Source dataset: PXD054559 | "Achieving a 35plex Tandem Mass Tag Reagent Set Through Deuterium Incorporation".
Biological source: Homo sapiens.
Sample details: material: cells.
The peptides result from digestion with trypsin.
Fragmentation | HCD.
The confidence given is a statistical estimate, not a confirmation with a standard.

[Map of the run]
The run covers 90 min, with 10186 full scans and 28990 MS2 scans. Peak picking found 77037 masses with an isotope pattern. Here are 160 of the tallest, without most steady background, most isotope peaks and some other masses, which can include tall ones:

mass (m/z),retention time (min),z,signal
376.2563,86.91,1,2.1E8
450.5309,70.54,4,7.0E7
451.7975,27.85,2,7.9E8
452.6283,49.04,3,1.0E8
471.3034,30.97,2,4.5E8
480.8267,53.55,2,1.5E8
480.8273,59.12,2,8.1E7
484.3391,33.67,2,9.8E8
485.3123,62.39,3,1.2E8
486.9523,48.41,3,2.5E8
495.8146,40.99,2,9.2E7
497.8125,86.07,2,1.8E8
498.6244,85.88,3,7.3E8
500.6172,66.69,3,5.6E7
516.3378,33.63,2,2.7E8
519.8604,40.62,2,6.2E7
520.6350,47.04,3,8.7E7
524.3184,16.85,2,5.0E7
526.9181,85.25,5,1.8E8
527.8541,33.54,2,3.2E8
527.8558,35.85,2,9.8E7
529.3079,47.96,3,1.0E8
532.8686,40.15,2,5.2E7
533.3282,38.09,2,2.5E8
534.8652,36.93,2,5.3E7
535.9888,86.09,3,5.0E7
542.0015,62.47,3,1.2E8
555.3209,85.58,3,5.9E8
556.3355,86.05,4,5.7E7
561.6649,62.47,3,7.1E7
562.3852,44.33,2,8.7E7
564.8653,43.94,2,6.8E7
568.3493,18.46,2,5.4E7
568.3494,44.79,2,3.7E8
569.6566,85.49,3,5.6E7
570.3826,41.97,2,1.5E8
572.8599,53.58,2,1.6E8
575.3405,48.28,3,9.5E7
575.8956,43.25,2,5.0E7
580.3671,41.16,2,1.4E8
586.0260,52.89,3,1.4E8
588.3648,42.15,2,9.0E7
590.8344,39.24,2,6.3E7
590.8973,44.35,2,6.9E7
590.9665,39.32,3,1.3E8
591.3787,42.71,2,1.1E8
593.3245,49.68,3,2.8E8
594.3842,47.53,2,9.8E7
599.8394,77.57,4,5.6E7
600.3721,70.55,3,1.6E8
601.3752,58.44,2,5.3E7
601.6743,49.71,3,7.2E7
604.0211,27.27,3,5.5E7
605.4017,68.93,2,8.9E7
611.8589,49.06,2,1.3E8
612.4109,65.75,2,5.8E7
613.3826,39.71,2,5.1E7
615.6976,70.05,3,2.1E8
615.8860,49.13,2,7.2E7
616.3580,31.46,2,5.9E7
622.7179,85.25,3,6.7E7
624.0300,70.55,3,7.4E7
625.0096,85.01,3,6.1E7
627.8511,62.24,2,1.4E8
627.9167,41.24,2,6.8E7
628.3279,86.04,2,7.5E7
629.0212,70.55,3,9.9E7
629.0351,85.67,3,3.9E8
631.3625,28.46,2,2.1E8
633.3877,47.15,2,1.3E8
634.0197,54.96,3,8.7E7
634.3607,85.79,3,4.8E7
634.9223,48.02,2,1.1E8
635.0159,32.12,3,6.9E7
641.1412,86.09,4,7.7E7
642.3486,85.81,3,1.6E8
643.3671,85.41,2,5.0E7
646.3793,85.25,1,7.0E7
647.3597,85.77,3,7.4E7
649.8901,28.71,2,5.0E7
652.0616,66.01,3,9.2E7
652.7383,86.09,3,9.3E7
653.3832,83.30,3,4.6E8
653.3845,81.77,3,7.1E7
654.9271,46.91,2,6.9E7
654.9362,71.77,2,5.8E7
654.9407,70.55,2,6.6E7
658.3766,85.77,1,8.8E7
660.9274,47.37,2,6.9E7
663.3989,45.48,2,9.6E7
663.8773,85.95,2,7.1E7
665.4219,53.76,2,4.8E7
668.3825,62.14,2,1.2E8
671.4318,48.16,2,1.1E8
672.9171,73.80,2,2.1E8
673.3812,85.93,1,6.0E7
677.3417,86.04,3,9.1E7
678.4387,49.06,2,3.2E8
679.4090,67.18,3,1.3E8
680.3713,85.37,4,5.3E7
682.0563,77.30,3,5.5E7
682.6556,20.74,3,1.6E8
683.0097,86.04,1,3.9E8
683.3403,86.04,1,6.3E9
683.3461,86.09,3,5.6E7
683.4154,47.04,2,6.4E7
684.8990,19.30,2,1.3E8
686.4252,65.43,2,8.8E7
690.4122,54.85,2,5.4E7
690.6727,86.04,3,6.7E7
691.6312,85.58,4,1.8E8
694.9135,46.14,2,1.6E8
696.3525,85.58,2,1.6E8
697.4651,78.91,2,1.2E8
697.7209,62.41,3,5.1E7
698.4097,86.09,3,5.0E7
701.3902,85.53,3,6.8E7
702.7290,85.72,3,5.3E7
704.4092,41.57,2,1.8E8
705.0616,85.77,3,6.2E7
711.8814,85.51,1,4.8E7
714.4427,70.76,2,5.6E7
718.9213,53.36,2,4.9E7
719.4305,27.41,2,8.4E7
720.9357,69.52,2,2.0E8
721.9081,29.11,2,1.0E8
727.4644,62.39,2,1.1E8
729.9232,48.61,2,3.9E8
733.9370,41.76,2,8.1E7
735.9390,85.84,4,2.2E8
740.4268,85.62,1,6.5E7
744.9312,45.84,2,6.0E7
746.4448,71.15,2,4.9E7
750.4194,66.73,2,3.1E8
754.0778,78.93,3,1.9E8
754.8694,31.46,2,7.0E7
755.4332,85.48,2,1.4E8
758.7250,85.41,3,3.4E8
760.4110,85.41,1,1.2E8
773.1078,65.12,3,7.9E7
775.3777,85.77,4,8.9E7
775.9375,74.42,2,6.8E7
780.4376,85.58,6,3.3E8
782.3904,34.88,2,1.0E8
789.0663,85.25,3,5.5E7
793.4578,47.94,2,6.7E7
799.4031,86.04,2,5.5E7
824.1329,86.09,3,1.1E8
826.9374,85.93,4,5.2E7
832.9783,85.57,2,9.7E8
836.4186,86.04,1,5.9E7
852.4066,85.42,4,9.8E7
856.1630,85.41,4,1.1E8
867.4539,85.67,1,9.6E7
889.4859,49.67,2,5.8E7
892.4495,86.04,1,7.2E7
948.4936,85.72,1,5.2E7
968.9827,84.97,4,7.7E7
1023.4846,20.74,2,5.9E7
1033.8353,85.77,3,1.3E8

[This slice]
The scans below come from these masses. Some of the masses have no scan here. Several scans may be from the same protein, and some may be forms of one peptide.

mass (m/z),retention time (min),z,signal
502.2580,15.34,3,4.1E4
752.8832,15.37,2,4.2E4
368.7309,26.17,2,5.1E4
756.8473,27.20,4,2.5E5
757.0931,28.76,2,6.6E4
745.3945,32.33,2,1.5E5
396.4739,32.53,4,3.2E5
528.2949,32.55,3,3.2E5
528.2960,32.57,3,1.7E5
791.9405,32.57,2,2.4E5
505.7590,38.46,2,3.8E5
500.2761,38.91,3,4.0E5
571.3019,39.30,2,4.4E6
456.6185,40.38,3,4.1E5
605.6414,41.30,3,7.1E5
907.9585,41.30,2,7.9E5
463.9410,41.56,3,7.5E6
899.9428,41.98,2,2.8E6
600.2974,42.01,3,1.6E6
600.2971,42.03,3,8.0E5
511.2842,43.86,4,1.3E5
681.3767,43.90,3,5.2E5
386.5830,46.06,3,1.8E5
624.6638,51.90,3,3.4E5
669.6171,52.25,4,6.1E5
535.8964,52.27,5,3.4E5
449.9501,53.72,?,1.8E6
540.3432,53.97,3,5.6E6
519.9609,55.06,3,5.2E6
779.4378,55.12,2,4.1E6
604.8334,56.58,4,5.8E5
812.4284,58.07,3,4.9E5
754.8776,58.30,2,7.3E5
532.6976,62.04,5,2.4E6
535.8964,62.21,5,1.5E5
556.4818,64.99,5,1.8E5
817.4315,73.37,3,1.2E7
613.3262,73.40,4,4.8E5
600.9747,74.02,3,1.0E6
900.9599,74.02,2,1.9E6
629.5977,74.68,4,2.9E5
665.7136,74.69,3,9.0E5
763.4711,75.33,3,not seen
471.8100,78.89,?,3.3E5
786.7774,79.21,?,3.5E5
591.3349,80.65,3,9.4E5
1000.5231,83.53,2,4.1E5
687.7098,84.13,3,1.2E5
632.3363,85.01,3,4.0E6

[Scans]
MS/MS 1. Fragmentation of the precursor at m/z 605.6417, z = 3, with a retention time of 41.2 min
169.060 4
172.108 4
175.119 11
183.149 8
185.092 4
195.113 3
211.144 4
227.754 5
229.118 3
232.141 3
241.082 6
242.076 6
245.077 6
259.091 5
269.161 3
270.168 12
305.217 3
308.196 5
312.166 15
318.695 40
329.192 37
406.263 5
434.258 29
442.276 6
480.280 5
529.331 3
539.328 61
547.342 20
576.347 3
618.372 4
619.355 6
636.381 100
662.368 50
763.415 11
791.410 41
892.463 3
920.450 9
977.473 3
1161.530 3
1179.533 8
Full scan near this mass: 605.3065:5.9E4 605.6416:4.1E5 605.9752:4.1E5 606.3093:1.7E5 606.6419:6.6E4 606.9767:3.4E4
Labelled peaks: {"636.381": "y6", "539.328": "y5", "662.368": "b3", "791.410": "b4", "318.695": "y6^2+", "329.192": "y3", "434.258": "b1", "547.342": "b2", "312.166": "y3-NH3", "270.168": "y5^2+", "175.119": "y1", "763.415": "a4", "920.450": "b5", "1179.533": "b8", "183.149": "internal PL-CO", "619.355": "y6-NH3", "245.077": "internal DE", "241.082": "internal EE-H2O", "442.276": "y4", "308.196": "internal PPL", "259.091": "internal EE", "406.263": "a1", "211.144": "internal PL", "229.118": "internal LD", "195.113": "internal PP", "529.331": "b2-H2O", "977.473": "b6", "305.217": "whole tag", "232.141": "y2", "1161.530": "b8-H2O", "892.463": "a5"}
Call: [TMTpro]-ELDEEGSDPPLPGR
Posterior probability: 0.99
From: Protein cholesin (CHLSN, Q9BRJ6)

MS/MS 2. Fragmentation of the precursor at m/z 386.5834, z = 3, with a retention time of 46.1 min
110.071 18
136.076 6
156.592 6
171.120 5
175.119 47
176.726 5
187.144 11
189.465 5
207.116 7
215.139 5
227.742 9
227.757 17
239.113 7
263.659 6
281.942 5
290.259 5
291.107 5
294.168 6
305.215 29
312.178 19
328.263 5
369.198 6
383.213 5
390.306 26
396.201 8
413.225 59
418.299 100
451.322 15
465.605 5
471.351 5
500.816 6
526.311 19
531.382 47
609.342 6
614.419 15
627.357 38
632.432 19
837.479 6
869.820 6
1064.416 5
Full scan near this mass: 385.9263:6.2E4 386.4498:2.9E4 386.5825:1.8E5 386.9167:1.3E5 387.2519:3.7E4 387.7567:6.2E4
Labelled peaks: {"418.299": "b1", "413.225": "y3", "175.119": "y1", "531.382": "b2", "627.357": "y5", "305.215": "whole tag", "390.306": "a1", "312.178": "y2", "526.311": "y4", "632.432": "b3", "110.071": "imm H", "614.419": "b3-H2O", "187.144": "internal LT-CO", "396.201": "y3-NH3", "239.113": "internal TH", "207.116": "y3^2+", "156.592": "y2^2+", "263.659": "y4^2+", "609.342": "y5-H2O", "294.168": "y2-H2O", "215.139": "internal LT"}
Call: [TMTpro]-LLTLTHR
Posterior probability: 0.99
From: Meiosis regulator and mRNA stability factor 1 (MARF1, Q9Y4F3)

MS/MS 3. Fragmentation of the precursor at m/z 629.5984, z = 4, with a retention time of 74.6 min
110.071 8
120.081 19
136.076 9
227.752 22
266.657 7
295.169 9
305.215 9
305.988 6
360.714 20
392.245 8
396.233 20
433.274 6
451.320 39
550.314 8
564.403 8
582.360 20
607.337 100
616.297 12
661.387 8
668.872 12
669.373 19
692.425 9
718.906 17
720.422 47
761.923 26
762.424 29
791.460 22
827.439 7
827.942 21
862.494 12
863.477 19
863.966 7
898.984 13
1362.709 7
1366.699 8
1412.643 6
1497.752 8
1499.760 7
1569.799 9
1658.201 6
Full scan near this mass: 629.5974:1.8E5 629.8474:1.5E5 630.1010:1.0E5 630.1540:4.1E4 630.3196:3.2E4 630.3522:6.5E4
Labelled peaks: {"607.337": "b4", "720.422": "b5", "451.320": "y1", "762.424": "y10^2+ isotope", "761.923": "y10^2+", "791.460": "b6", "582.360": "y2", "669.373": "y8^2+ isotope", "668.872": "y8^2+", "862.494": "b7", "692.425": "a5", "305.215": "whole tag", "550.314": "b3", "392.245": "b1", "827.439": "y11^2+"}
Call: [TMTpro]-SGTGIAAMSVMRPEQIMK[TMTpro]
Posterior probability: 0.99
From: V-type proton ATPase 16 kDa proteolipid subunit c (ATP6V0C, P27449)

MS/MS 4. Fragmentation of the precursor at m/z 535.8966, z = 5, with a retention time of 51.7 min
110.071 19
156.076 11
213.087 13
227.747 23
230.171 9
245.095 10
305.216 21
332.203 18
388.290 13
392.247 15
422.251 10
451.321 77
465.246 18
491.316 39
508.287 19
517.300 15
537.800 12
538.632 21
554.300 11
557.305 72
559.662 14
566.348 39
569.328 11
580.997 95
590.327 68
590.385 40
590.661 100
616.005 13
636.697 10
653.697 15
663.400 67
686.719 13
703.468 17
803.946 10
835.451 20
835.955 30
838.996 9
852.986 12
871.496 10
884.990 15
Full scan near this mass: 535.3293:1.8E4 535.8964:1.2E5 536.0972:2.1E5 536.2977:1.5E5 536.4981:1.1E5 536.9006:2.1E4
Labelled peaks: {"590.661": "b14^3+ isotope", "451.321": "y1", "557.305": "b13^3+", "590.327": "b14^3+", "663.400": "y3", "590.385": "b3", "491.316": "b2", "566.348": "y2", "835.955": "b13^2+ isotope", "305.216": "whole tag", "835.451": "b13^2+", "110.071": "imm H", "332.203": "y3^2+", "703.468": "b4", "392.247": "b1", "884.990": "b14^2+", "213.087": "internal PD", "537.800": "b7^2+", "245.095": "internal PM[Oxidation]"}
Call: [TMTpro]-SVVLM[Oxidation]SHLGRPDGVPM[Oxidation]PDK[TMTpro]
Posterior probability: 0.99
From: Phosphoglycerate kinase 1 (PGK1, P00558)

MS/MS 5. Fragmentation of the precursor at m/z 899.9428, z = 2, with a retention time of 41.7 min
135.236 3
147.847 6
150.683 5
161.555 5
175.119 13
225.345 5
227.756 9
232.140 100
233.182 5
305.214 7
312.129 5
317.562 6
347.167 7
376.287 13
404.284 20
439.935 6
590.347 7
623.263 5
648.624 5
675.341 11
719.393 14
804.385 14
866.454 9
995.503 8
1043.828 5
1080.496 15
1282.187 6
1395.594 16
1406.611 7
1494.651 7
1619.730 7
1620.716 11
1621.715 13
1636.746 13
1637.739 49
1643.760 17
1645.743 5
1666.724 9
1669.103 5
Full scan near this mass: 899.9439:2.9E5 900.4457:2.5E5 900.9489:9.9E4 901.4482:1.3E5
Labelled peaks: {"232.140": "y2", "404.284": "b1", "1395.594": "y12", "1080.496": "y9", "719.393": "b4", "804.385": "y7", "175.119": "y1", "376.287": "a1", "675.341": "y6", "866.454": "b5", "995.503": "b6", "590.347": "b3", "347.167": "y3", "305.214": "whole tag"}
Call: [TMTpro]-VGEEFEEQTVDGR
Posterior probability: 0.99
From: Cellular retinoic acid-binding protein 2 (CRABP2, P29373)

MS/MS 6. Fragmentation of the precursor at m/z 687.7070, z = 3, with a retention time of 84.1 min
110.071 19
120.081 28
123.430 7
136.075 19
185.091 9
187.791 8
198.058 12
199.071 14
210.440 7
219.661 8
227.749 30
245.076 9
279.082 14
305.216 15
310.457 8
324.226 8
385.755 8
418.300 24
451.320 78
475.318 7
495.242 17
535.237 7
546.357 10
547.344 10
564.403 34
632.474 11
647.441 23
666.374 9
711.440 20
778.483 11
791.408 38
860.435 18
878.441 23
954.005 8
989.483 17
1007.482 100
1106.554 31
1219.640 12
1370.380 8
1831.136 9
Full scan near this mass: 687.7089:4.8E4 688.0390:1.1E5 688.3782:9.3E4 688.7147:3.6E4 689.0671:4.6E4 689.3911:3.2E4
Labelled peaks: {"1007.482": "b6", "451.320": "y1", "791.408": "b4", "564.403": "y2", "1106.554": "b7", "418.300": "b1", "878.441": "b5", "647.441": "y3-CH4SO", "711.440": "y3", "860.435": "b5-H2O", "989.483": "b6-H2O", "305.216": "whole tag", "279.082": "internal MM[Oxidation]", "1219.640": "b8", "778.483": "y4-CH4SO", "547.344": "b2", "245.076": "internal ED", "666.374": "prec-CH4SO^3+"}
Call: [TMTpro]-IEEDSEVLMM[Oxidation]IK[TMTpro]
Posterior probability: 0.95
From: Protein CutA (CUTA, O60888)

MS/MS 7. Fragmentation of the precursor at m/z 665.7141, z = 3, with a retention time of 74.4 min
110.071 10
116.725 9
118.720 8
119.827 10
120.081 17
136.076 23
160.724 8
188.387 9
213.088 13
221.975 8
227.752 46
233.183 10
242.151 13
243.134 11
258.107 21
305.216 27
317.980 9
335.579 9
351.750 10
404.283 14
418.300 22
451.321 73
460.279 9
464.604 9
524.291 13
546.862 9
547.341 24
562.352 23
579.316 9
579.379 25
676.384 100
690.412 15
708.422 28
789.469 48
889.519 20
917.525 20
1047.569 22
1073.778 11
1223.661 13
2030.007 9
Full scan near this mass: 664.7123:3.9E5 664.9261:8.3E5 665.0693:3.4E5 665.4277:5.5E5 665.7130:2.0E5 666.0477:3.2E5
Labelled peaks: {"676.384": "b3", "451.321": "y1", "789.469": "b4", "708.422": "y3", "305.216": "whole tag", "579.379": "y2", "547.341": "b2", "562.352": "y2-NH3", "418.300": "b1", "258.107": "internal QE", "917.525": "b5", "690.412": "y3-H2O", "242.151": "internal LQ", "243.134": "internal EL"}
Call: [TMTpro]-IEELQEQLEQK[TMTpro]
Posterior probability: 0.99
From: Protein Hook homolog 1 (HOOK1, Q9UJC3)

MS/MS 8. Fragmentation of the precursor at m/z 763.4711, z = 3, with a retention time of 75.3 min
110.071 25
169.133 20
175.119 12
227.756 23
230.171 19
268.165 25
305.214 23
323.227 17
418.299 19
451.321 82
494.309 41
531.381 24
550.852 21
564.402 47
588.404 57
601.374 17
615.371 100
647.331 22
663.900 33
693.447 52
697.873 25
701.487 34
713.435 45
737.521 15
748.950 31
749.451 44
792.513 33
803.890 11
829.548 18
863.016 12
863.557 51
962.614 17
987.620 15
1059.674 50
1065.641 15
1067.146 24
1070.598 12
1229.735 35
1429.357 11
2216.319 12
Labelled peaks: {"615.371": "b5^2+", "451.321": "y1", "693.447": "y3", "863.557": "y5", "1059.674": "y7", "564.402": "y2", "713.435": "b7^2+", "749.451": "b8^2+ isotope", "494.309": "b3^2+", "1229.735": "b5", "792.513": "y4", "663.900": "b6^2+", "748.950": "b8^2+", "268.165": "internal PVA", "305.214": "whole tag", "550.852": "b4^2+", "962.614": "y6", "987.620": "b3", "737.521": "b1", "863.016": "b10^2+"}
Call: [TMTpro]-K[TMTpro]YSLEPVAVELK[TMTpro]
Posterior probability: 0.99
From: Phosphoglycerate kinase 1 (PGK1, P00558)

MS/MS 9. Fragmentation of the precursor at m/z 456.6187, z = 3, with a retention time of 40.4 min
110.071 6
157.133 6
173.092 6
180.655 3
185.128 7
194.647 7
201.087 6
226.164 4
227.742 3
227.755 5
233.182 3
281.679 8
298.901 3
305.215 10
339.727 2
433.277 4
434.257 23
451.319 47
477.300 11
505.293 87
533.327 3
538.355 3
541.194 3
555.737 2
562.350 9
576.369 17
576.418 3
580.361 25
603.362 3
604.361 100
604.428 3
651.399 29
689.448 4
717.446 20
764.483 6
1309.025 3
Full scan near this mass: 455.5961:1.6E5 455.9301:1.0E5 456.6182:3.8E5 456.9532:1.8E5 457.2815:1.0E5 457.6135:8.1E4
Labelled peaks: {"604.361": "b3", "505.293": "b2", "451.319": "y1", "651.399": "y3", "580.361": "y2", "434.257": "b1", "717.446": "b4", "576.369": "a3", "477.300": "a2", "305.215": "whole tag", "562.350": "y2-H2O", "281.679": "y2-H2O^2+", "185.128": "internal LA", "764.483": "y4", "157.133": "internal LA-CO", "173.092": "internal AE-CO", "201.087": "internal AE", "226.164": "y1^2+", "689.448": "a4"}
Call: [TMTpro]-EAVLAEK[TMTpro]
Posterior probability: 0.99
From: Pre-rRNA-processing protein TSR1 homolog (TSR1, Q2NL82)

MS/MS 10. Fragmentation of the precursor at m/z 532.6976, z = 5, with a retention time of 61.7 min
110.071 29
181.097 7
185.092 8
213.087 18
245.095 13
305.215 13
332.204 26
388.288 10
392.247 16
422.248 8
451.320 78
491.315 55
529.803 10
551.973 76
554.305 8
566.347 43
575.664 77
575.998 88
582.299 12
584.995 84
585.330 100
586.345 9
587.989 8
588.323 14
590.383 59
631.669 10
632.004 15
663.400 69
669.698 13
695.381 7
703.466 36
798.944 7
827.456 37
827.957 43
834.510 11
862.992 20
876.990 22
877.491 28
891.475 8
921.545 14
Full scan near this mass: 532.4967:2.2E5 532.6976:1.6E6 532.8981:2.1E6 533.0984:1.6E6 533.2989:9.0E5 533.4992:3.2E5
Against scan 4, this peptide measures about 16.00 Da lighter. Shared peaks include that scan's b1, b2, b3, b4, y1, y2, y3 and y3^2+. Moved by the same mass, divided by the ion's charge: scan 4's b7^2+ to 529.803, b13^2+ to 827.456, b13^3+ to 551.973, b14^2+ to 876.990, b14^3+ to 584.995.
Labelled peaks: {"585.330": "b14^3+ isotope", "584.995": "b14^3+", "451.320": "y1", "551.973": "b13^3+", "663.400": "y3", "590.383": "b3", "491.315": "b2", "827.957": "b13^2+ isotope", "566.347": "y2", "827.456": "b13^2+", "703.466": "b4", "110.071": "imm H", "877.491": "b14^2+ isotope", "332.204": "y3^2+", "876.990": "b14^2+", "213.087": "internal PD", "392.247": "b1", "921.545": "b6", "305.215": "whole tag", "245.095": "internal PM[Oxidation]", "834.510": "b5", "529.803": "b7^2+", "586.345": "b8^2+", "185.092": "internal PD-CO", "798.944": "b12^2+"}
Call: [TMTpro]-SVVLMSHLGRPDGVPM[Oxidation]PDK[TMTpro]
Posterior probability: 0.99
From: Phosphoglycerate kinase 1 (PGK1, P00558)

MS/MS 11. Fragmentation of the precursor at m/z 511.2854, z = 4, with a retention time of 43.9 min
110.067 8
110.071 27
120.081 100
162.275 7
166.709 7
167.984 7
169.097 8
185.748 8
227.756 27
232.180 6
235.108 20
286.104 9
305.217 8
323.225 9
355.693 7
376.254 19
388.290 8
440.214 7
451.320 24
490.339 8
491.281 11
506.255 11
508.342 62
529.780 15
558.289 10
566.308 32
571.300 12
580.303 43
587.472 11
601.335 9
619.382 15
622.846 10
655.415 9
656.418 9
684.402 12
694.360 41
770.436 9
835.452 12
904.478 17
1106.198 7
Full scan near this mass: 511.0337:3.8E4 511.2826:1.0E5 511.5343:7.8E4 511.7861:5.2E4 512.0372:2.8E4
Labelled peaks: {"120.081": "imm F", "508.342": "y2", "580.303": "b8^2+", "694.360": "b10^2+", "451.320": "y1", "376.254": "b1", "529.780": "b7^2+", "571.300": "b8-H2O^2+", "491.281": "b2", "770.436": "y4", "655.415": "y3"}
Call: [TMTpro]-ADEARPNTIDFGK[TMTpro]
Posterior probability: 0.99
From: Receptor-type tyrosine-protein phosphatase F (PTPRF, P10586)

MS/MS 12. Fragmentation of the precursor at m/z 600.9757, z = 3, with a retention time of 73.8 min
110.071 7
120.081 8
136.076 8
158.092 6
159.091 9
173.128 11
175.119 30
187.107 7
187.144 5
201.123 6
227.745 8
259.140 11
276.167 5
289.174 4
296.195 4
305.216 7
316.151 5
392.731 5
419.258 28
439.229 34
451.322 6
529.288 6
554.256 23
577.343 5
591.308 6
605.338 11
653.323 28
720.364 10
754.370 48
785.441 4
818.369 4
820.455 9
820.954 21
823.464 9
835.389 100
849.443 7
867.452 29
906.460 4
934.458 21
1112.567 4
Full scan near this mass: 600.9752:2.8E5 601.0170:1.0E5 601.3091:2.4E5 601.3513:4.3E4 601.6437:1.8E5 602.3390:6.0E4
Labelled peaks: {"835.389": "b4", "754.370": "y6", "439.229": "y3", "175.119": "y1", "867.452": "y7", "419.258": "b1", "653.323": "y5", "554.256": "y4", "934.458": "b5", "605.338": "b2", "173.128": "internal TV-CO", "259.140": "y2-NH3", "720.364": "b3", "159.091": "imm W", "136.076": "imm Y", "305.216": "whole tag", "849.443": "y7-H2O", "158.092": "y1-NH3", "201.123": "internal TV", "276.167": "y2", "316.151": "internal TVD", "577.343": "a2", "906.460": "a5", "818.369": "b4-NH3"}
Call: [TMTpro]-NWDDVLTVDYTR
Posterior probability: 0.99
From: Protein flightless-1 homolog (FLII, Q13045)

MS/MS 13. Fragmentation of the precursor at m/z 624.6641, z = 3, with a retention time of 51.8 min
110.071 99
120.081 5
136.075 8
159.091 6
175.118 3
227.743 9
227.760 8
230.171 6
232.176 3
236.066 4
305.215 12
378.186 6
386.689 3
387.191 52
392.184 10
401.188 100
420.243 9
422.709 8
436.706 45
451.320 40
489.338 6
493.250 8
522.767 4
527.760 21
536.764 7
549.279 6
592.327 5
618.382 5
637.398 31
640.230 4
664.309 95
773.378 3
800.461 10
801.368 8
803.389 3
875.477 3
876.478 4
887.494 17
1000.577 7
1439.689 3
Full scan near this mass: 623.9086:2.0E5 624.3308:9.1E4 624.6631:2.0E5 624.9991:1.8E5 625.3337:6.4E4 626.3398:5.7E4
Labelled peaks: {"401.188": "b4^2+", "110.071": "imm H", "664.309": "b3", "436.706": "b5^2+", "451.320": "y1", "637.398": "y2", "527.760": "b7-H2O^2+", "887.494": "y4", "305.215": "whole tag", "800.461": "y3", "392.184": "b4-H2O^2+", "420.243": "b1", "801.368": "b4", "493.250": "b6^2+", "136.075": "imm Y", "1000.577": "y5", "536.764": "b7^2+", "159.091": "imm W", "549.279": "b2", "773.378": "a4"}
Call: [TMTpro]-DEDHALSYWK[TMTpro]
Posterior probability: 0.99
From: Tyrosine-protein phosphatase non-receptor type 1 (PTPN1, P18031)

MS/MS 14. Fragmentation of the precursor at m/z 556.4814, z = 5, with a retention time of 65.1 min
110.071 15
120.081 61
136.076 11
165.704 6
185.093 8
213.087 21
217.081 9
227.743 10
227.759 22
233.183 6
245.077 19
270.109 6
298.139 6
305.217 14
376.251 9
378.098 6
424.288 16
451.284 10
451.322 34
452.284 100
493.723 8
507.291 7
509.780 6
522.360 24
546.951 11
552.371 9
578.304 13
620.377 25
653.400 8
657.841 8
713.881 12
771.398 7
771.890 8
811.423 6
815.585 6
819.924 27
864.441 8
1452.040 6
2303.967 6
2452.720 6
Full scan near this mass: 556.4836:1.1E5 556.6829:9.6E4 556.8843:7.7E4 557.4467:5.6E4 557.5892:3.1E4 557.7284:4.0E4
Labelled peaks: {"452.284": "b1", "120.081": "imm F", "451.322": "y1", "819.924": "y12^2+", "620.377": "b3", "522.360": "y2", "213.087": "internal PD", "245.077": "internal ED", "424.288": "a1", "110.071": "imm H", "305.217": "whole tag", "578.304": "y7^2+", "713.881": "y10^2+", "546.951": "y12^3+", "217.081": "internal ED-CO", "653.400": "y3", "864.441": "b5", "185.093": "internal PD-CO", "771.398": "y11^2+", "298.139": "internal PAE", "509.780": "y6^2+"}
Call: [TMTpro]-FPAEDEFPDLSAHNNHMAK[TMTpro]
Posterior probability: 0.99
From: Creatine kinase B-type (CKB, P12277)

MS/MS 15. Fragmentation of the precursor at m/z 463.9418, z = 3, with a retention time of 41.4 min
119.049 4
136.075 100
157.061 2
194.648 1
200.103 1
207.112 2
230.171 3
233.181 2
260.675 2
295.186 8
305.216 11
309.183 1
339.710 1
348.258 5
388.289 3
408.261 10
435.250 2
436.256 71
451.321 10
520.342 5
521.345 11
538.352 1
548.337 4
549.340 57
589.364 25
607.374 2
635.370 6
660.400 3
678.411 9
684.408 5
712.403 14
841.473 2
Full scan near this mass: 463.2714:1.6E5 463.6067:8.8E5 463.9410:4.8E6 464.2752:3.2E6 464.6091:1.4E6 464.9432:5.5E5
Labelled peaks: {"136.075": "imm Y", "436.256": "b1", "549.340": "b2", "589.364": "y3-H2O", "712.403": "b3", "521.345": "a2", "305.216": "whole tag", "408.261": "a1", "451.321": "y1", "678.411": "y4", "295.186": "y3-H2O^2+", "520.342": "y2", "684.408": "a3", "660.400": "y4-H2O", "607.374": "y3", "157.061": "internal SS[Dehydrated]", "841.473": "y5", "260.675": "y2^2+", "339.710": "y4^2+"}
Call: [TMTpro]-MIYASS[Dehydrated]K[TMTpro]
Posterior probability: 0.50
Next best: [TMTpro]-MIYAS[Dehydrated]SK[TMTpro], probability 0.40
The doubt is over which residue is modified.
From: Cofilin-1 (CFL1, P23528) (or a close relative)

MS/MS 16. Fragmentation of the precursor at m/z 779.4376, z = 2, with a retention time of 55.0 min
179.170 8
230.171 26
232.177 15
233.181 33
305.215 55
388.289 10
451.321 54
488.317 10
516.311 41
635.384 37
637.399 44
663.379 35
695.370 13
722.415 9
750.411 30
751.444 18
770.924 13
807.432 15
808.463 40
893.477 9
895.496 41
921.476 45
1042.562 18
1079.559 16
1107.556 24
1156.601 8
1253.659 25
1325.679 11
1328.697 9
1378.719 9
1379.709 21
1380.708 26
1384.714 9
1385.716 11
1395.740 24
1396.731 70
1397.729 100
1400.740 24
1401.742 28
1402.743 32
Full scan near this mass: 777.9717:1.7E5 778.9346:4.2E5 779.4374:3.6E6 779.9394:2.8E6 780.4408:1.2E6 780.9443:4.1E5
Labelled peaks: {"305.215": "whole tag", "451.321": "y1", "921.476": "b6", "637.399": "y2", "516.311": "b2", "895.496": "y5", "808.463": "y4", "635.384": "a3", "663.379": "b3", "750.411": "b4", "1107.556": "b7", "1042.562": "y6", "751.444": "y3", "1079.559": "a7", "807.432": "b5", "770.924": "prec-NH3^2+", "488.317": "a2", "893.477": "a6", "722.415": "a4", "1156.601": "y7"}
Call: [TMTpro]-PNFSGNWK[TMTpro]
Posterior probability: 0.99
From: Cellular retinoic acid-binding protein 2 (CRABP2, P29373)

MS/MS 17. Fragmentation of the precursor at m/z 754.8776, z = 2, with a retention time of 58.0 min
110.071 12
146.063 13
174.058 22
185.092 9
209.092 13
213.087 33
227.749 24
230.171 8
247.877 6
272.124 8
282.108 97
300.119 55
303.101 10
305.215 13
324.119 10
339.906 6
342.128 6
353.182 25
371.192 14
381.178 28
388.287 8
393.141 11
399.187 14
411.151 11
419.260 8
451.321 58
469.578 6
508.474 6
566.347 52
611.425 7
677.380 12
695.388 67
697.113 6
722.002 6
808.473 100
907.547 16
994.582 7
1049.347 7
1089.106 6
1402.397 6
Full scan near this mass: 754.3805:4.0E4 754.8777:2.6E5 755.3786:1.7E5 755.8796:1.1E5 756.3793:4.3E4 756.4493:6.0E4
Labelled peaks: {"808.473": "y4", "282.108": "internal PDS-H2O", "695.388": "y3", "451.321": "y1", "300.119": "internal PDS", "566.347": "y2", "213.087": "internal PD", "174.058": "b1", "907.547": "y5", "399.187": "internal PDSV", "146.063": "a1", "305.215": "whole tag", "677.380": "y3-H2O", "324.119": "internal EPD-H2O", "303.101": "b2", "185.092": "internal PD-CO", "994.582": "y6", "342.128": "internal EPD"}
Call: [Acetyl]-MEPDSVIEDK[TMTpro]
Posterior probability: 0.99
From: F-box/WD repeat-containing protein 11 (FBXW11, Q9UKB1)

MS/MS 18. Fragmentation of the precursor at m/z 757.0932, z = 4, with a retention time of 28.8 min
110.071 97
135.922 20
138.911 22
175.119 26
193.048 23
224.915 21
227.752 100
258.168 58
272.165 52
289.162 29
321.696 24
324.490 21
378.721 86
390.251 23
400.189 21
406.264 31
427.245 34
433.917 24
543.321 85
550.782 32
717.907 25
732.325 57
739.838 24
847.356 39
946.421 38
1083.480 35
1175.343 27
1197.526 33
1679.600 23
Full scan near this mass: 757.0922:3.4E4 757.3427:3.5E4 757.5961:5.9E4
Labelled peaks: {"110.071": "imm H", "378.721": "b4^2+", "543.321": "b2", "732.325": "y6", "272.165": "b2^2+", "847.356": "y7", "946.421": "y8", "1083.480": "y9", "427.245": "b5^2+", "1197.526": "y10", "406.264": "b1", "289.162": "y2", "175.119": "y1", "321.696": "b3^2+", "400.189": "y3-H2O"}
Call: [TMTpro]-THVNPMDEEENEVNHVN[Deamidated]GEQENR
Posterior probability: 0.99
From: WD repeat-containing protein 48 (WDR48, Q8TAF3)

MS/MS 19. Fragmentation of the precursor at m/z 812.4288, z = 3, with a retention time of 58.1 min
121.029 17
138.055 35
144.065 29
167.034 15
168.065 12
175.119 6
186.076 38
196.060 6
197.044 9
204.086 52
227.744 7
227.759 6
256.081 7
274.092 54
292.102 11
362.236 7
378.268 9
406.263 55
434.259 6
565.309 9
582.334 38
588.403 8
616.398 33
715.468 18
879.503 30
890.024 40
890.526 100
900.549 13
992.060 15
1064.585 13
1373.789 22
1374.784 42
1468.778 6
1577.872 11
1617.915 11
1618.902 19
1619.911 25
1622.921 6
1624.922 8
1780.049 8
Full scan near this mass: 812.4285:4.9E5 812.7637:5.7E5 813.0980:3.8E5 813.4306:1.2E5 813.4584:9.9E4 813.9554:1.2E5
Labelled peaks: {"406.263": "b1", "274.092": "NeuAc-H2O", "204.086": "HexNAc", "890.024": "Y0^2+", "186.076": "HexNAc-H2O", "582.334": "y6", "138.055": "HexNAc fragment", "616.398": "b3", "879.503": "y9", "144.065": "HexNAc fragment", "1373.789": "y14", "715.468": "b4", "900.549": "b6", "1064.585": "y11", "168.065": "HexNAc-2H2O", "292.102": "NeuAc", "378.268": "a1", "565.309": "y6-NH3", "588.403": "a3", "175.119": "y1"}
Call: [TMTpro]-TPIVGQPSIPGGPVR with O-linked sugar of composition HexNAc1Hex1NeuAc1 (+656.228 Da); the site is not settled
Posterior probability: 0.90
From: Alpha-2-HS-glycoprotein (AHSG, P12763, Bos taurus), a common contaminant

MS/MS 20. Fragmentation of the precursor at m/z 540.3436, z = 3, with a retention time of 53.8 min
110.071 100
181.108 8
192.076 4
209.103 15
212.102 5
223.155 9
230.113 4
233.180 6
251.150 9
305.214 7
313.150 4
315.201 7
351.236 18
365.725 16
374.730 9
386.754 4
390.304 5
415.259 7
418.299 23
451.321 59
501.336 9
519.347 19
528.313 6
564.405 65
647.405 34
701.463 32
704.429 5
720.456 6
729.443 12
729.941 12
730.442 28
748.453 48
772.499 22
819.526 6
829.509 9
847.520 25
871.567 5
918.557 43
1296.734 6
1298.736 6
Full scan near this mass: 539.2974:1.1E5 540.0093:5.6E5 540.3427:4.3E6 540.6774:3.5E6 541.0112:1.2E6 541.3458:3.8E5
Labelled peaks: {"110.071": "imm H", "564.405": "y2", "451.321": "y1", "748.453": "b4", "918.557": "b6", "647.405": "b3", "701.463": "y3", "730.442": "b4-H2O", "847.520": "b5", "418.299": "b1", "772.499": "y4", "519.347": "b2", "351.236": "y3^2+", "209.103": "internal AH", "223.155": "internal HL-CO", "251.150": "internal HL", "829.509": "b5-H2O", "501.336": "b2-H2O", "181.108": "internal AH-CO", "305.214": "whole tag", "720.456": "a4", "528.313": "b7^2+", "819.526": "a5", "390.304": "a1", "212.102": "internal TQ-H2O", "871.567": "y5", "386.754": "y4^2+", "230.113": "internal TQ"}
Call: [TMTpro]-LTQTVAHLK[TMTpro]
Posterior probability: 0.99
From: Ubiquitin-like protein ISG15 (ISG15, P05161)

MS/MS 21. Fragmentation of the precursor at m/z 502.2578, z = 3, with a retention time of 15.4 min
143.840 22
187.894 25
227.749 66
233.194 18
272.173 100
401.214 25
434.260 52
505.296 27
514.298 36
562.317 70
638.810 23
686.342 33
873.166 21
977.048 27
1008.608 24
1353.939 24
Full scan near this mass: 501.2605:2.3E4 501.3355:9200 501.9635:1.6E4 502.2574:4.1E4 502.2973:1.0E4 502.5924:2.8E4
Labelled peaks: {"272.173": "y2", "562.317": "b3", "434.260": "b1", "514.298": "y4", "686.342": "y6", "505.296": "b2", "401.214": "y3"}
Call: [TMTpro]-EAGEQGDIEPR
Posterior probability: 0.99
From: Ras GTPase-activating protein-binding protein 1 (G3BP1, Q13283)

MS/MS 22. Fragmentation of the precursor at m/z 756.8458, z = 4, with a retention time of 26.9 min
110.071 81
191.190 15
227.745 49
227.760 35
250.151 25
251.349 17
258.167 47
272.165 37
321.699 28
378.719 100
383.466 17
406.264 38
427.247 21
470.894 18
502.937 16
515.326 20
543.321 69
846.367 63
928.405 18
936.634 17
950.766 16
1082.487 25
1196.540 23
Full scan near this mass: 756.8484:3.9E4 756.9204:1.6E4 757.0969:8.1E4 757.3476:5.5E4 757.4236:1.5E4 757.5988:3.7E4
Against scan 18, the neutral mass is about 0.99 Da lighter. Shared peaks include scan 18's b1, b2, b2^2+, b3^2+, b4^2+ and b5^2+. Shifted by that mass: scan 18's y7 to 846.367, y9 to 1082.487, y10 to 1196.540.
Labelled peaks: {"378.719": "b4^2+", "110.071": "imm H", "543.321": "b2", "846.367": "y7", "406.264": "b1", "272.165": "b2^2+", "321.699": "b3^2+", "1082.487": "y9", "1196.540": "y10", "427.247": "b5^2+", "515.326": "a2", "928.405": "y8-NH3", "950.766": "b22^3+"}
Call: [TMTpro]-THVNPMDEEENEVNHVNGEQENR
Posterior probability: 0.90
From: WD repeat-containing protein 48 (WDR48, Q8TAF3)

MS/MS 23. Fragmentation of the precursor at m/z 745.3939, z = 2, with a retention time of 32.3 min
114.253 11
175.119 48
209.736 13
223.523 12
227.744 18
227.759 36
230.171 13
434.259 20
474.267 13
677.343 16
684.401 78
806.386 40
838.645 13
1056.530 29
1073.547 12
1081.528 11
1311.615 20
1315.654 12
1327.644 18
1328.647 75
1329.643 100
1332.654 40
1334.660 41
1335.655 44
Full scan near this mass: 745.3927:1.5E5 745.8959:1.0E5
Labelled peaks: {"684.401": "y6", "175.119": "y1", "806.386": "b5", "1056.530": "y10", "434.259": "b1", "677.343": "b4", "474.267": "y4", "1073.547": "b8"}
Call: [TMTpro]-EGGEEPLGIER
Posterior probability: 0.99
From: Paralemmin-3 (PALM3, A6NDB9)

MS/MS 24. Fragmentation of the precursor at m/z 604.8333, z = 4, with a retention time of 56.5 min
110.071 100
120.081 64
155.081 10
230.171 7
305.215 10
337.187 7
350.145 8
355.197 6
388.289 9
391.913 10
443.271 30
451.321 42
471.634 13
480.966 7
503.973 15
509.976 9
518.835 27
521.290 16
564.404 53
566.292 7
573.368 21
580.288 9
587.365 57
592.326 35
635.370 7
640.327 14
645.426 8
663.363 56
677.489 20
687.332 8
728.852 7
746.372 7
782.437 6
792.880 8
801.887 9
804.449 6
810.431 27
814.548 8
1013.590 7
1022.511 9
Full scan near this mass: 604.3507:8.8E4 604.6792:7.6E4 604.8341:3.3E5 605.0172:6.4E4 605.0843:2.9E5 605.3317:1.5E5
Labelled peaks: {"110.071": "imm H", "120.081": "imm F", "663.363": "b4", "564.404": "y2", "451.321": "y1", "592.326": "b3", "810.431": "b5", "677.489": "y3", "521.290": "b2", "305.215": "whole tag", "801.887": "b12^2+", "580.288": "b8^2+", "1022.511": "b7", "350.145": "internal PDH", "687.332": "b10^2+", "814.548": "y4", "792.880": "b12-H2O^2+", "635.370": "a4", "728.852": "b11-H2O^2+", "782.437": "a5"}
Call: [TMTpro]-SEAAFPDHVDTQHLIK[TMTpro]
Posterior probability: 0.99
From: Tetratricopeptide repeat protein 8 (TTC8, Q8TAM2)

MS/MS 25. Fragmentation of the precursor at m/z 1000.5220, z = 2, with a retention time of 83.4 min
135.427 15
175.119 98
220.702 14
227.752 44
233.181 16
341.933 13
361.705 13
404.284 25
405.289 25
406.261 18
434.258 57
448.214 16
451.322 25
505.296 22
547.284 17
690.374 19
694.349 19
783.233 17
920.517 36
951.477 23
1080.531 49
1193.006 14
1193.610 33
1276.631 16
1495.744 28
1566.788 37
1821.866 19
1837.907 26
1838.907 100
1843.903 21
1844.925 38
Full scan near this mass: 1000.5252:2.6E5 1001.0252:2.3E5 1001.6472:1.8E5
Labelled peaks: {"175.119": "y1", "434.258": "b1", "1080.531": "b7", "1566.788": "y14", "920.517": "y8", "1193.610": "b8", "1495.744": "y13", "951.477": "b6", "505.296": "b2", "694.349": "y6", "690.374": "b4", "406.261": "a1", "547.284": "y5", "448.214": "y4"}
Call: [TMTpro]-EAGQNFEIIFVSADR
Posterior probability: 0.99
From: Nucleoredoxin (NXN, Q6DKJ4)

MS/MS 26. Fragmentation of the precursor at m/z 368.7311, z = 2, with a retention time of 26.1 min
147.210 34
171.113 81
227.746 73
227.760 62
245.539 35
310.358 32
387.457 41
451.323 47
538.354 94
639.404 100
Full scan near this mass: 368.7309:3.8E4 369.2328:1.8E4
Labelled peaks: none
Call: unassigned

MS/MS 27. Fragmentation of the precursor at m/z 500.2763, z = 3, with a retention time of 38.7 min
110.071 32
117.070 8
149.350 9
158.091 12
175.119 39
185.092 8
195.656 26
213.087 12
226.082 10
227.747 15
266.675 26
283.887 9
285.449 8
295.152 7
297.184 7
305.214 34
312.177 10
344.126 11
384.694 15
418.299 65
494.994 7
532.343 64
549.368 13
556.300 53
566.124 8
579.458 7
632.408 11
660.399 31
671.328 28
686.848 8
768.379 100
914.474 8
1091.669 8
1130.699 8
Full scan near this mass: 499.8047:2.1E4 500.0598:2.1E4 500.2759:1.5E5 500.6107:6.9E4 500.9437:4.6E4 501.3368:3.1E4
Labelled peaks: {"768.379": "y6", "418.299": "b1", "532.343": "b2", "556.300": "y4", "175.119": "y1", "305.214": "whole tag", "110.071": "imm H", "660.399": "b3", "671.328": "y5", "384.694": "y6^2+", "213.087": "internal PD", "158.091": "y1-NH3", "344.126": "internal PDM", "632.408": "a3", "312.177": "y2", "185.092": "internal PD-CO", "295.152": "y2-NH3"}
Call: [TMTpro]-LNQAPDMLHR
Posterior probability: 0.99
From: Ras GTPase-activating protein-binding protein 1 (G3BP1, Q13283)

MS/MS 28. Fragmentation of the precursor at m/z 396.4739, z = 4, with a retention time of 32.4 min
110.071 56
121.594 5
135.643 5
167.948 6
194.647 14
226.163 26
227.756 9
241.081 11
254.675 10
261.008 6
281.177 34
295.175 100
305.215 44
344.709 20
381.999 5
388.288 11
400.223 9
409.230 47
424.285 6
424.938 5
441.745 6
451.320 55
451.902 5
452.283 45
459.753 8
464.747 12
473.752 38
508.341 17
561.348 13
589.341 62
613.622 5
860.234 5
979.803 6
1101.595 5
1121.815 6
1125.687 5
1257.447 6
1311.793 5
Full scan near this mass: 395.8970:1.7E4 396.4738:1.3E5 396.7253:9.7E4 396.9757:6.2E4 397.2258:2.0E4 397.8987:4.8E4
Labelled peaks: {"295.175": "b2^2+", "589.341": "b2", "110.071": "imm H", "451.320": "y1", "409.230": "b4^2+", "452.283": "b1", "305.215": "whole tag", "473.752": "b5^2+", "226.163": "y1^2+", "344.709": "b3^2+", "508.341": "y2", "561.348": "a2", "464.747": "b5-H2O^2+", "254.675": "y2^2+", "400.223": "b4-H2O^2+", "424.285": "a1"}
Call: [TMTpro]-FHVEEEGK[TMTpro]
Posterior probability: 0.99
From: Phosphoglycerate kinase 1 (PGK1, P00558) (or a close relative)

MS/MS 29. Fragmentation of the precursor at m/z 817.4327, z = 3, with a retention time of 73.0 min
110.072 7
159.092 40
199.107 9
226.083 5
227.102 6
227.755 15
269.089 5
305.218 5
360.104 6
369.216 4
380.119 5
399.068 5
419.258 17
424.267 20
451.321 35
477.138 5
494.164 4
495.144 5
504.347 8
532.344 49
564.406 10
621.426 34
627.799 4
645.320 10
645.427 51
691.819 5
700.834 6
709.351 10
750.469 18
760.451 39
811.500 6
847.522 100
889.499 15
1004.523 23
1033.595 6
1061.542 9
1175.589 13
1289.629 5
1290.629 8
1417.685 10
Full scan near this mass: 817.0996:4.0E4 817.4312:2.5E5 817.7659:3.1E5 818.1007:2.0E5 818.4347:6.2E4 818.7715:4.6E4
Labelled peaks: {"847.522": "y5", "645.427": "b3", "532.344": "b2", "159.092": "imm W", "760.451": "b4", "451.321": "y1", "621.426": "y3", "1004.523": "b6", "424.267": "y5^2+", "750.469": "y4", "419.258": "b1", "889.499": "b5", "1175.589": "b8", "1417.685": "b10", "564.406": "y2", "199.107": "internal PE-CO", "1061.542": "b7", "504.347": "a2", "1290.629": "b9 isotope", "360.104": "internal DED", "227.102": "internal PE", "1033.595": "y6", "1289.629": "b9"}
Call: [TMTpro]-NLIDEDGNNQWPEGLK[TMTpro]
Posterior probability: 0.99
From: Importin-5 (IPO5, O00410)

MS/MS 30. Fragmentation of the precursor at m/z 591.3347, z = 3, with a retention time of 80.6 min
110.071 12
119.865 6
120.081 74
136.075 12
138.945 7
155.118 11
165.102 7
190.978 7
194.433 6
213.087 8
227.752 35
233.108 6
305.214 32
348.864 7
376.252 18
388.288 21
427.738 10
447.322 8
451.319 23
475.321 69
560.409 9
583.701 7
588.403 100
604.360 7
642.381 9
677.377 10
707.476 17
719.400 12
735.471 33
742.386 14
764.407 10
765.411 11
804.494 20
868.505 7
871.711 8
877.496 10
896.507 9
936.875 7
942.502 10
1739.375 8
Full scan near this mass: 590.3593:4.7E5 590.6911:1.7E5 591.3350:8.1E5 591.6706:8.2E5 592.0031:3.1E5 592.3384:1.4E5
Labelled peaks: {"588.403": "b3", "120.081": "imm F", "475.321": "b2", "735.471": "b4", "305.214": "whole tag", "451.319": "y1", "376.252": "b1", "707.476": "a4", "677.377": "y3", "877.496": "y5", "764.407": "y4", "560.409": "a3", "447.322": "a2"}
Call: [TMTpro]-AVLFC[Carbamidomethyl]LSED[Dehydrated]K[TMTpro]
Posterior probability: 0.35
Next best: [TMTpro]-AVLFC[Carbamidomethyl]LSE[Dehydrated]DK[TMTpro], probability 0.30; [TMTpro]-AVLFC[Carbamidomethyl]LS[Dehydrated]EDK[TMTpro], probability 0.25
The doubt is over which residue is modified.
From: Cofilin-1 (CFL1, P23528)

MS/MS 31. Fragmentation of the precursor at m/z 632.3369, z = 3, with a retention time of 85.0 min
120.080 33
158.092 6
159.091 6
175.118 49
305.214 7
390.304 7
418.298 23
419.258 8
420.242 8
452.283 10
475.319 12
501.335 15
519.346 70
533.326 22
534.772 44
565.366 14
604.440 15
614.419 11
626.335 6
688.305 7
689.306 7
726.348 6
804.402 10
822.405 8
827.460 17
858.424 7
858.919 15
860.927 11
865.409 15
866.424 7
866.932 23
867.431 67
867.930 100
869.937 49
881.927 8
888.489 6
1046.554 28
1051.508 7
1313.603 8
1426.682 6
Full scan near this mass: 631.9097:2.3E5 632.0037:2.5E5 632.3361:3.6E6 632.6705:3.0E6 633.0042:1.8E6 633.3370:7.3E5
Labelled peaks: {"175.118": "y1", "120.080": "imm F", "1046.554": "y10", "565.366": "b2", "452.283": "b1", "1313.603": "y12-NH3", "305.214": "whole tag", "158.092": "y1-NH3", "626.335": "prec-H2O^3+", "1426.682": "y13-NH3"}
Call: [TMTpro]-FLFDSVSSQNVGLR with a sodium ion in place of a proton (+21.982 Da); the site is not settled
Posterior probability: 0.40
From: Importin-5 (IPO5, O00410), if the peptide is right

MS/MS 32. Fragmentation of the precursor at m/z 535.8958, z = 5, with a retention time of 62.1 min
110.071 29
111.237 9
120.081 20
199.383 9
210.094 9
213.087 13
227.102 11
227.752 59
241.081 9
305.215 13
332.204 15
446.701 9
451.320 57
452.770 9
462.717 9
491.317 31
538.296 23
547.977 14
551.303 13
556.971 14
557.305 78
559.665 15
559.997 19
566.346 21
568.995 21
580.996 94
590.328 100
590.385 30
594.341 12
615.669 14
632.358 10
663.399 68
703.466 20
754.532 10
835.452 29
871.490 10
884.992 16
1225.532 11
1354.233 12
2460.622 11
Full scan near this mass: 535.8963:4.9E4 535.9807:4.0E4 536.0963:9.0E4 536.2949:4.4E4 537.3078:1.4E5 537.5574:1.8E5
Same precursor as scan 4, but 10 min later. The peaks in common include scan 4's b13^2+, b13^3+, b14^2+, b14^3+, y1, y2, y3 and y3^2+.
Labelled peaks: {"590.328": "b14^3+", "557.305": "b13^3+", "663.399": "y3", "451.320": "y1", "491.317": "b2", "590.385": "b3", "110.071": "imm H", "835.452": "b13^2+", "538.296": "b12^3+", "566.346": "y2", "703.466": "b4", "884.992": "b14^2+", "332.204": "y3^2+", "213.087": "internal PD", "305.215": "whole tag", "594.341": "b8^2+"}
Call: [TMTpro]-SVVLM[Oxidation]SHLGRPDGVPM[Oxidation]PDK[TMTpro]
Posterior probability: 0.99
From: Phosphoglycerate kinase 1 (PGK1, P00558)

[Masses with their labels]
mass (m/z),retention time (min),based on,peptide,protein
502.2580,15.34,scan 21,[TMTpro]-EAGEQGDIEPR,G3BP1
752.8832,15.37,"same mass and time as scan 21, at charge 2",[TMTpro]-EAGEQGDIEPR,G3BP1
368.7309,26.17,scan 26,unknown,-
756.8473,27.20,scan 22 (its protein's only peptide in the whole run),[TMTpro]-THVNPMDEEENEVNHVNGEQENR,WDR48 (rests on one peptide)
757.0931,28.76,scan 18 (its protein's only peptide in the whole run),[TMTpro]-THVNPMDEEENEVNHVN[Deamidated]GEQENR,WDR48 (rests on one peptide)
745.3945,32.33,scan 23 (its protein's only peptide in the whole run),[TMTpro]-EGGEEPLGIER,PALM3 (rests on one peptide)
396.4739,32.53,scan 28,[TMTpro]-FHVEEEGK[TMTpro],PGK1 (or a close relative)
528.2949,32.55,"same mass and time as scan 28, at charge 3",[TMTpro]-FHVEEEGK[TMTpro],PGK1 (or a close relative)
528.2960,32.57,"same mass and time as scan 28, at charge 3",[TMTpro]-FHVEEEGK[TMTpro],PGK1 (or a close relative)
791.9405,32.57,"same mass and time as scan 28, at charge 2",[TMTpro]-FHVEEEGK[TMTpro],PGK1 (or a close relative)
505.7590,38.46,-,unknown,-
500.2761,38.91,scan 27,[TMTpro]-LNQAPDMLHR,G3BP1
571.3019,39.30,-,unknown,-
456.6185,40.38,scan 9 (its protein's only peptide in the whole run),[TMTpro]-EAVLAEK[TMTpro],TSR1 (rests on one peptide)
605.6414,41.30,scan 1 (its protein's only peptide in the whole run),[TMTpro]-ELDEEGSDPPLPGR,CHLSN (rests on one peptide)
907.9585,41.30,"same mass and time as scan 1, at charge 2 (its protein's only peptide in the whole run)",[TMTpro]-ELDEEGSDPPLPGR,CHLSN (rests on one peptide)
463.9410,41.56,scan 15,[TMTpro]-MIYASS[Dehydrated]K[TMTpro] (site uncertain),CFL1 (or a close relative)
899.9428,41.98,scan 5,[TMTpro]-VGEEFEEQTVDGR,CRABP2
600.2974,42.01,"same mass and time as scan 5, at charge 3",[TMTpro]-VGEEFEEQTVDGR,CRABP2
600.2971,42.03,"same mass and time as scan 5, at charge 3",[TMTpro]-VGEEFEEQTVDGR,CRABP2
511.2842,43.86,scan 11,[TMTpro]-ADEARPNTIDFGK[TMTpro],PTPRF
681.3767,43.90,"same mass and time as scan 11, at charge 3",[TMTpro]-ADEARPNTIDFGK[TMTpro],PTPRF
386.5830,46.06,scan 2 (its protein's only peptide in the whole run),[TMTpro]-LLTLTHR,MARF1 (rests on one peptide)
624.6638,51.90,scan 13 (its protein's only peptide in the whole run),[TMTpro]-DEDHALSYWK[TMTpro],PTPN1 (rests on one peptide)
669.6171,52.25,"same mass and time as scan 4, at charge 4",[TMTpro]-SVVLM[Oxidation]SHLGRPDGVPM[Oxidation]PDK[TMTpro],PGK1
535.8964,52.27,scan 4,[TMTpro]-SVVLM[Oxidation]SHLGRPDGVPM[Oxidation]PDK[TMTpro],PGK1
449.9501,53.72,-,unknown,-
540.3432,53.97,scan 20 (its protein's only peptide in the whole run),[TMTpro]-LTQTVAHLK[TMTpro],ISG15 (rests on one peptide)
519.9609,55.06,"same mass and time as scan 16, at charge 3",[TMTpro]-PNFSGNWK[TMTpro],CRABP2
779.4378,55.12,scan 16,[TMTpro]-PNFSGNWK[TMTpro],CRABP2
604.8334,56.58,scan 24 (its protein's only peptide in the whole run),[TMTpro]-SEAAFPDHVDTQHLIK[TMTpro],TTC8 (rests on one peptide)
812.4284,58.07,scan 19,[TMTpro]-TPIVGQPSIPGGPVR + O-linked sugar of composition HexNAc1Hex1NeuAc1 (+656.228 Da) (site open),"AHSG of Bos taurus, a contaminant"
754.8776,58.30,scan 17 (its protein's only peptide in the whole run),[Acetyl]-MEPDSVIEDK[TMTpro],FBXW11 (rests on one peptide)
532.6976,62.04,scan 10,[TMTpro]-SVVLMSHLGRPDGVPM[Oxidation]PDK[TMTpro],PGK1
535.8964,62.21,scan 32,[TMTpro]-SVVLM[Oxidation]SHLGRPDGVPM[Oxidation]PDK[TMTpro],PGK1
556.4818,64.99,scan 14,[TMTpro]-FPAEDEFPDLSAHNNHMAK[TMTpro],CKB
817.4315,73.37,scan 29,[TMTpro]-NLIDEDGNNQWPEGLK[TMTpro],IPO5
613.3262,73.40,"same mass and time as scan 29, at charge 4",[TMTpro]-NLIDEDGNNQWPEGLK[TMTpro],IPO5
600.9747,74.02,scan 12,[TMTpro]-NWDDVLTVDYTR,FLII
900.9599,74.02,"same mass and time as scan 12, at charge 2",[TMTpro]-NWDDVLTVDYTR,FLII
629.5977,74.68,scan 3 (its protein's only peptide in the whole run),[TMTpro]-SGTGIAAMSVMRPEQIMK[TMTpro],ATP6V0C (rests on one peptide)
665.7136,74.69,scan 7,[TMTpro]-IEELQEQLEQK[TMTpro],HOOK1
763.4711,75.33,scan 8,[TMTpro]-K[TMTpro]YSLEPVAVELK[TMTpro],PGK1
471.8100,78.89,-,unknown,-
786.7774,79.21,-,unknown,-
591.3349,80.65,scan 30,[TMTpro]-AVLFC[Carbamidomethyl]LSED[Dehydrated]K[TMTpro] (site uncertain),CFL1
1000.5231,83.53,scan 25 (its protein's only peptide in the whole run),[TMTpro]-EAGQNFEIIFVSADR,NXN (rests on one peptide)
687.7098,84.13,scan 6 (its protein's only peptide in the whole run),[TMTpro]-IEEDSEVLMM[Oxidation]IK[TMTpro],CUTA (rests on one peptide)
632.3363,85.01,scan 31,[TMTpro]-FLFDSVSSQNVGLR + a sodium ion in place of a proton (+21.982 Da) (site open) (only a guess),"IPO5, if the peptide is right"

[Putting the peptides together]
- Scans 4, 8, 10, 28 and 32: 3 peptides of Phosphoglycerate kinase 1 (PGK1, P00558). These scans cover residues 57-86 and 124-131 of its 417 residues. 1 of the peptides could also come from a close relative.
- Scans 5 and 16: 2 peptides of Cellular retinoic acid-binding protein 2 (CRABP2, P29373). These scans cover residues 2-9 and 68-80 of its 138 residues.
- Scans 15 and 30: 2 peptides of Cofilin-1 (CFL1, P23528). These scans cover residues 35-44 and 115-121 of its 166 residues. 1 of the peptides could also come from a close relative.
- Scans 21 and 27: 2 peptides of Ras GTPase-activating protein-binding protein 1 (G3BP1, Q13283). These scans cover residues 23-32 and 321-331 of its 466 residues.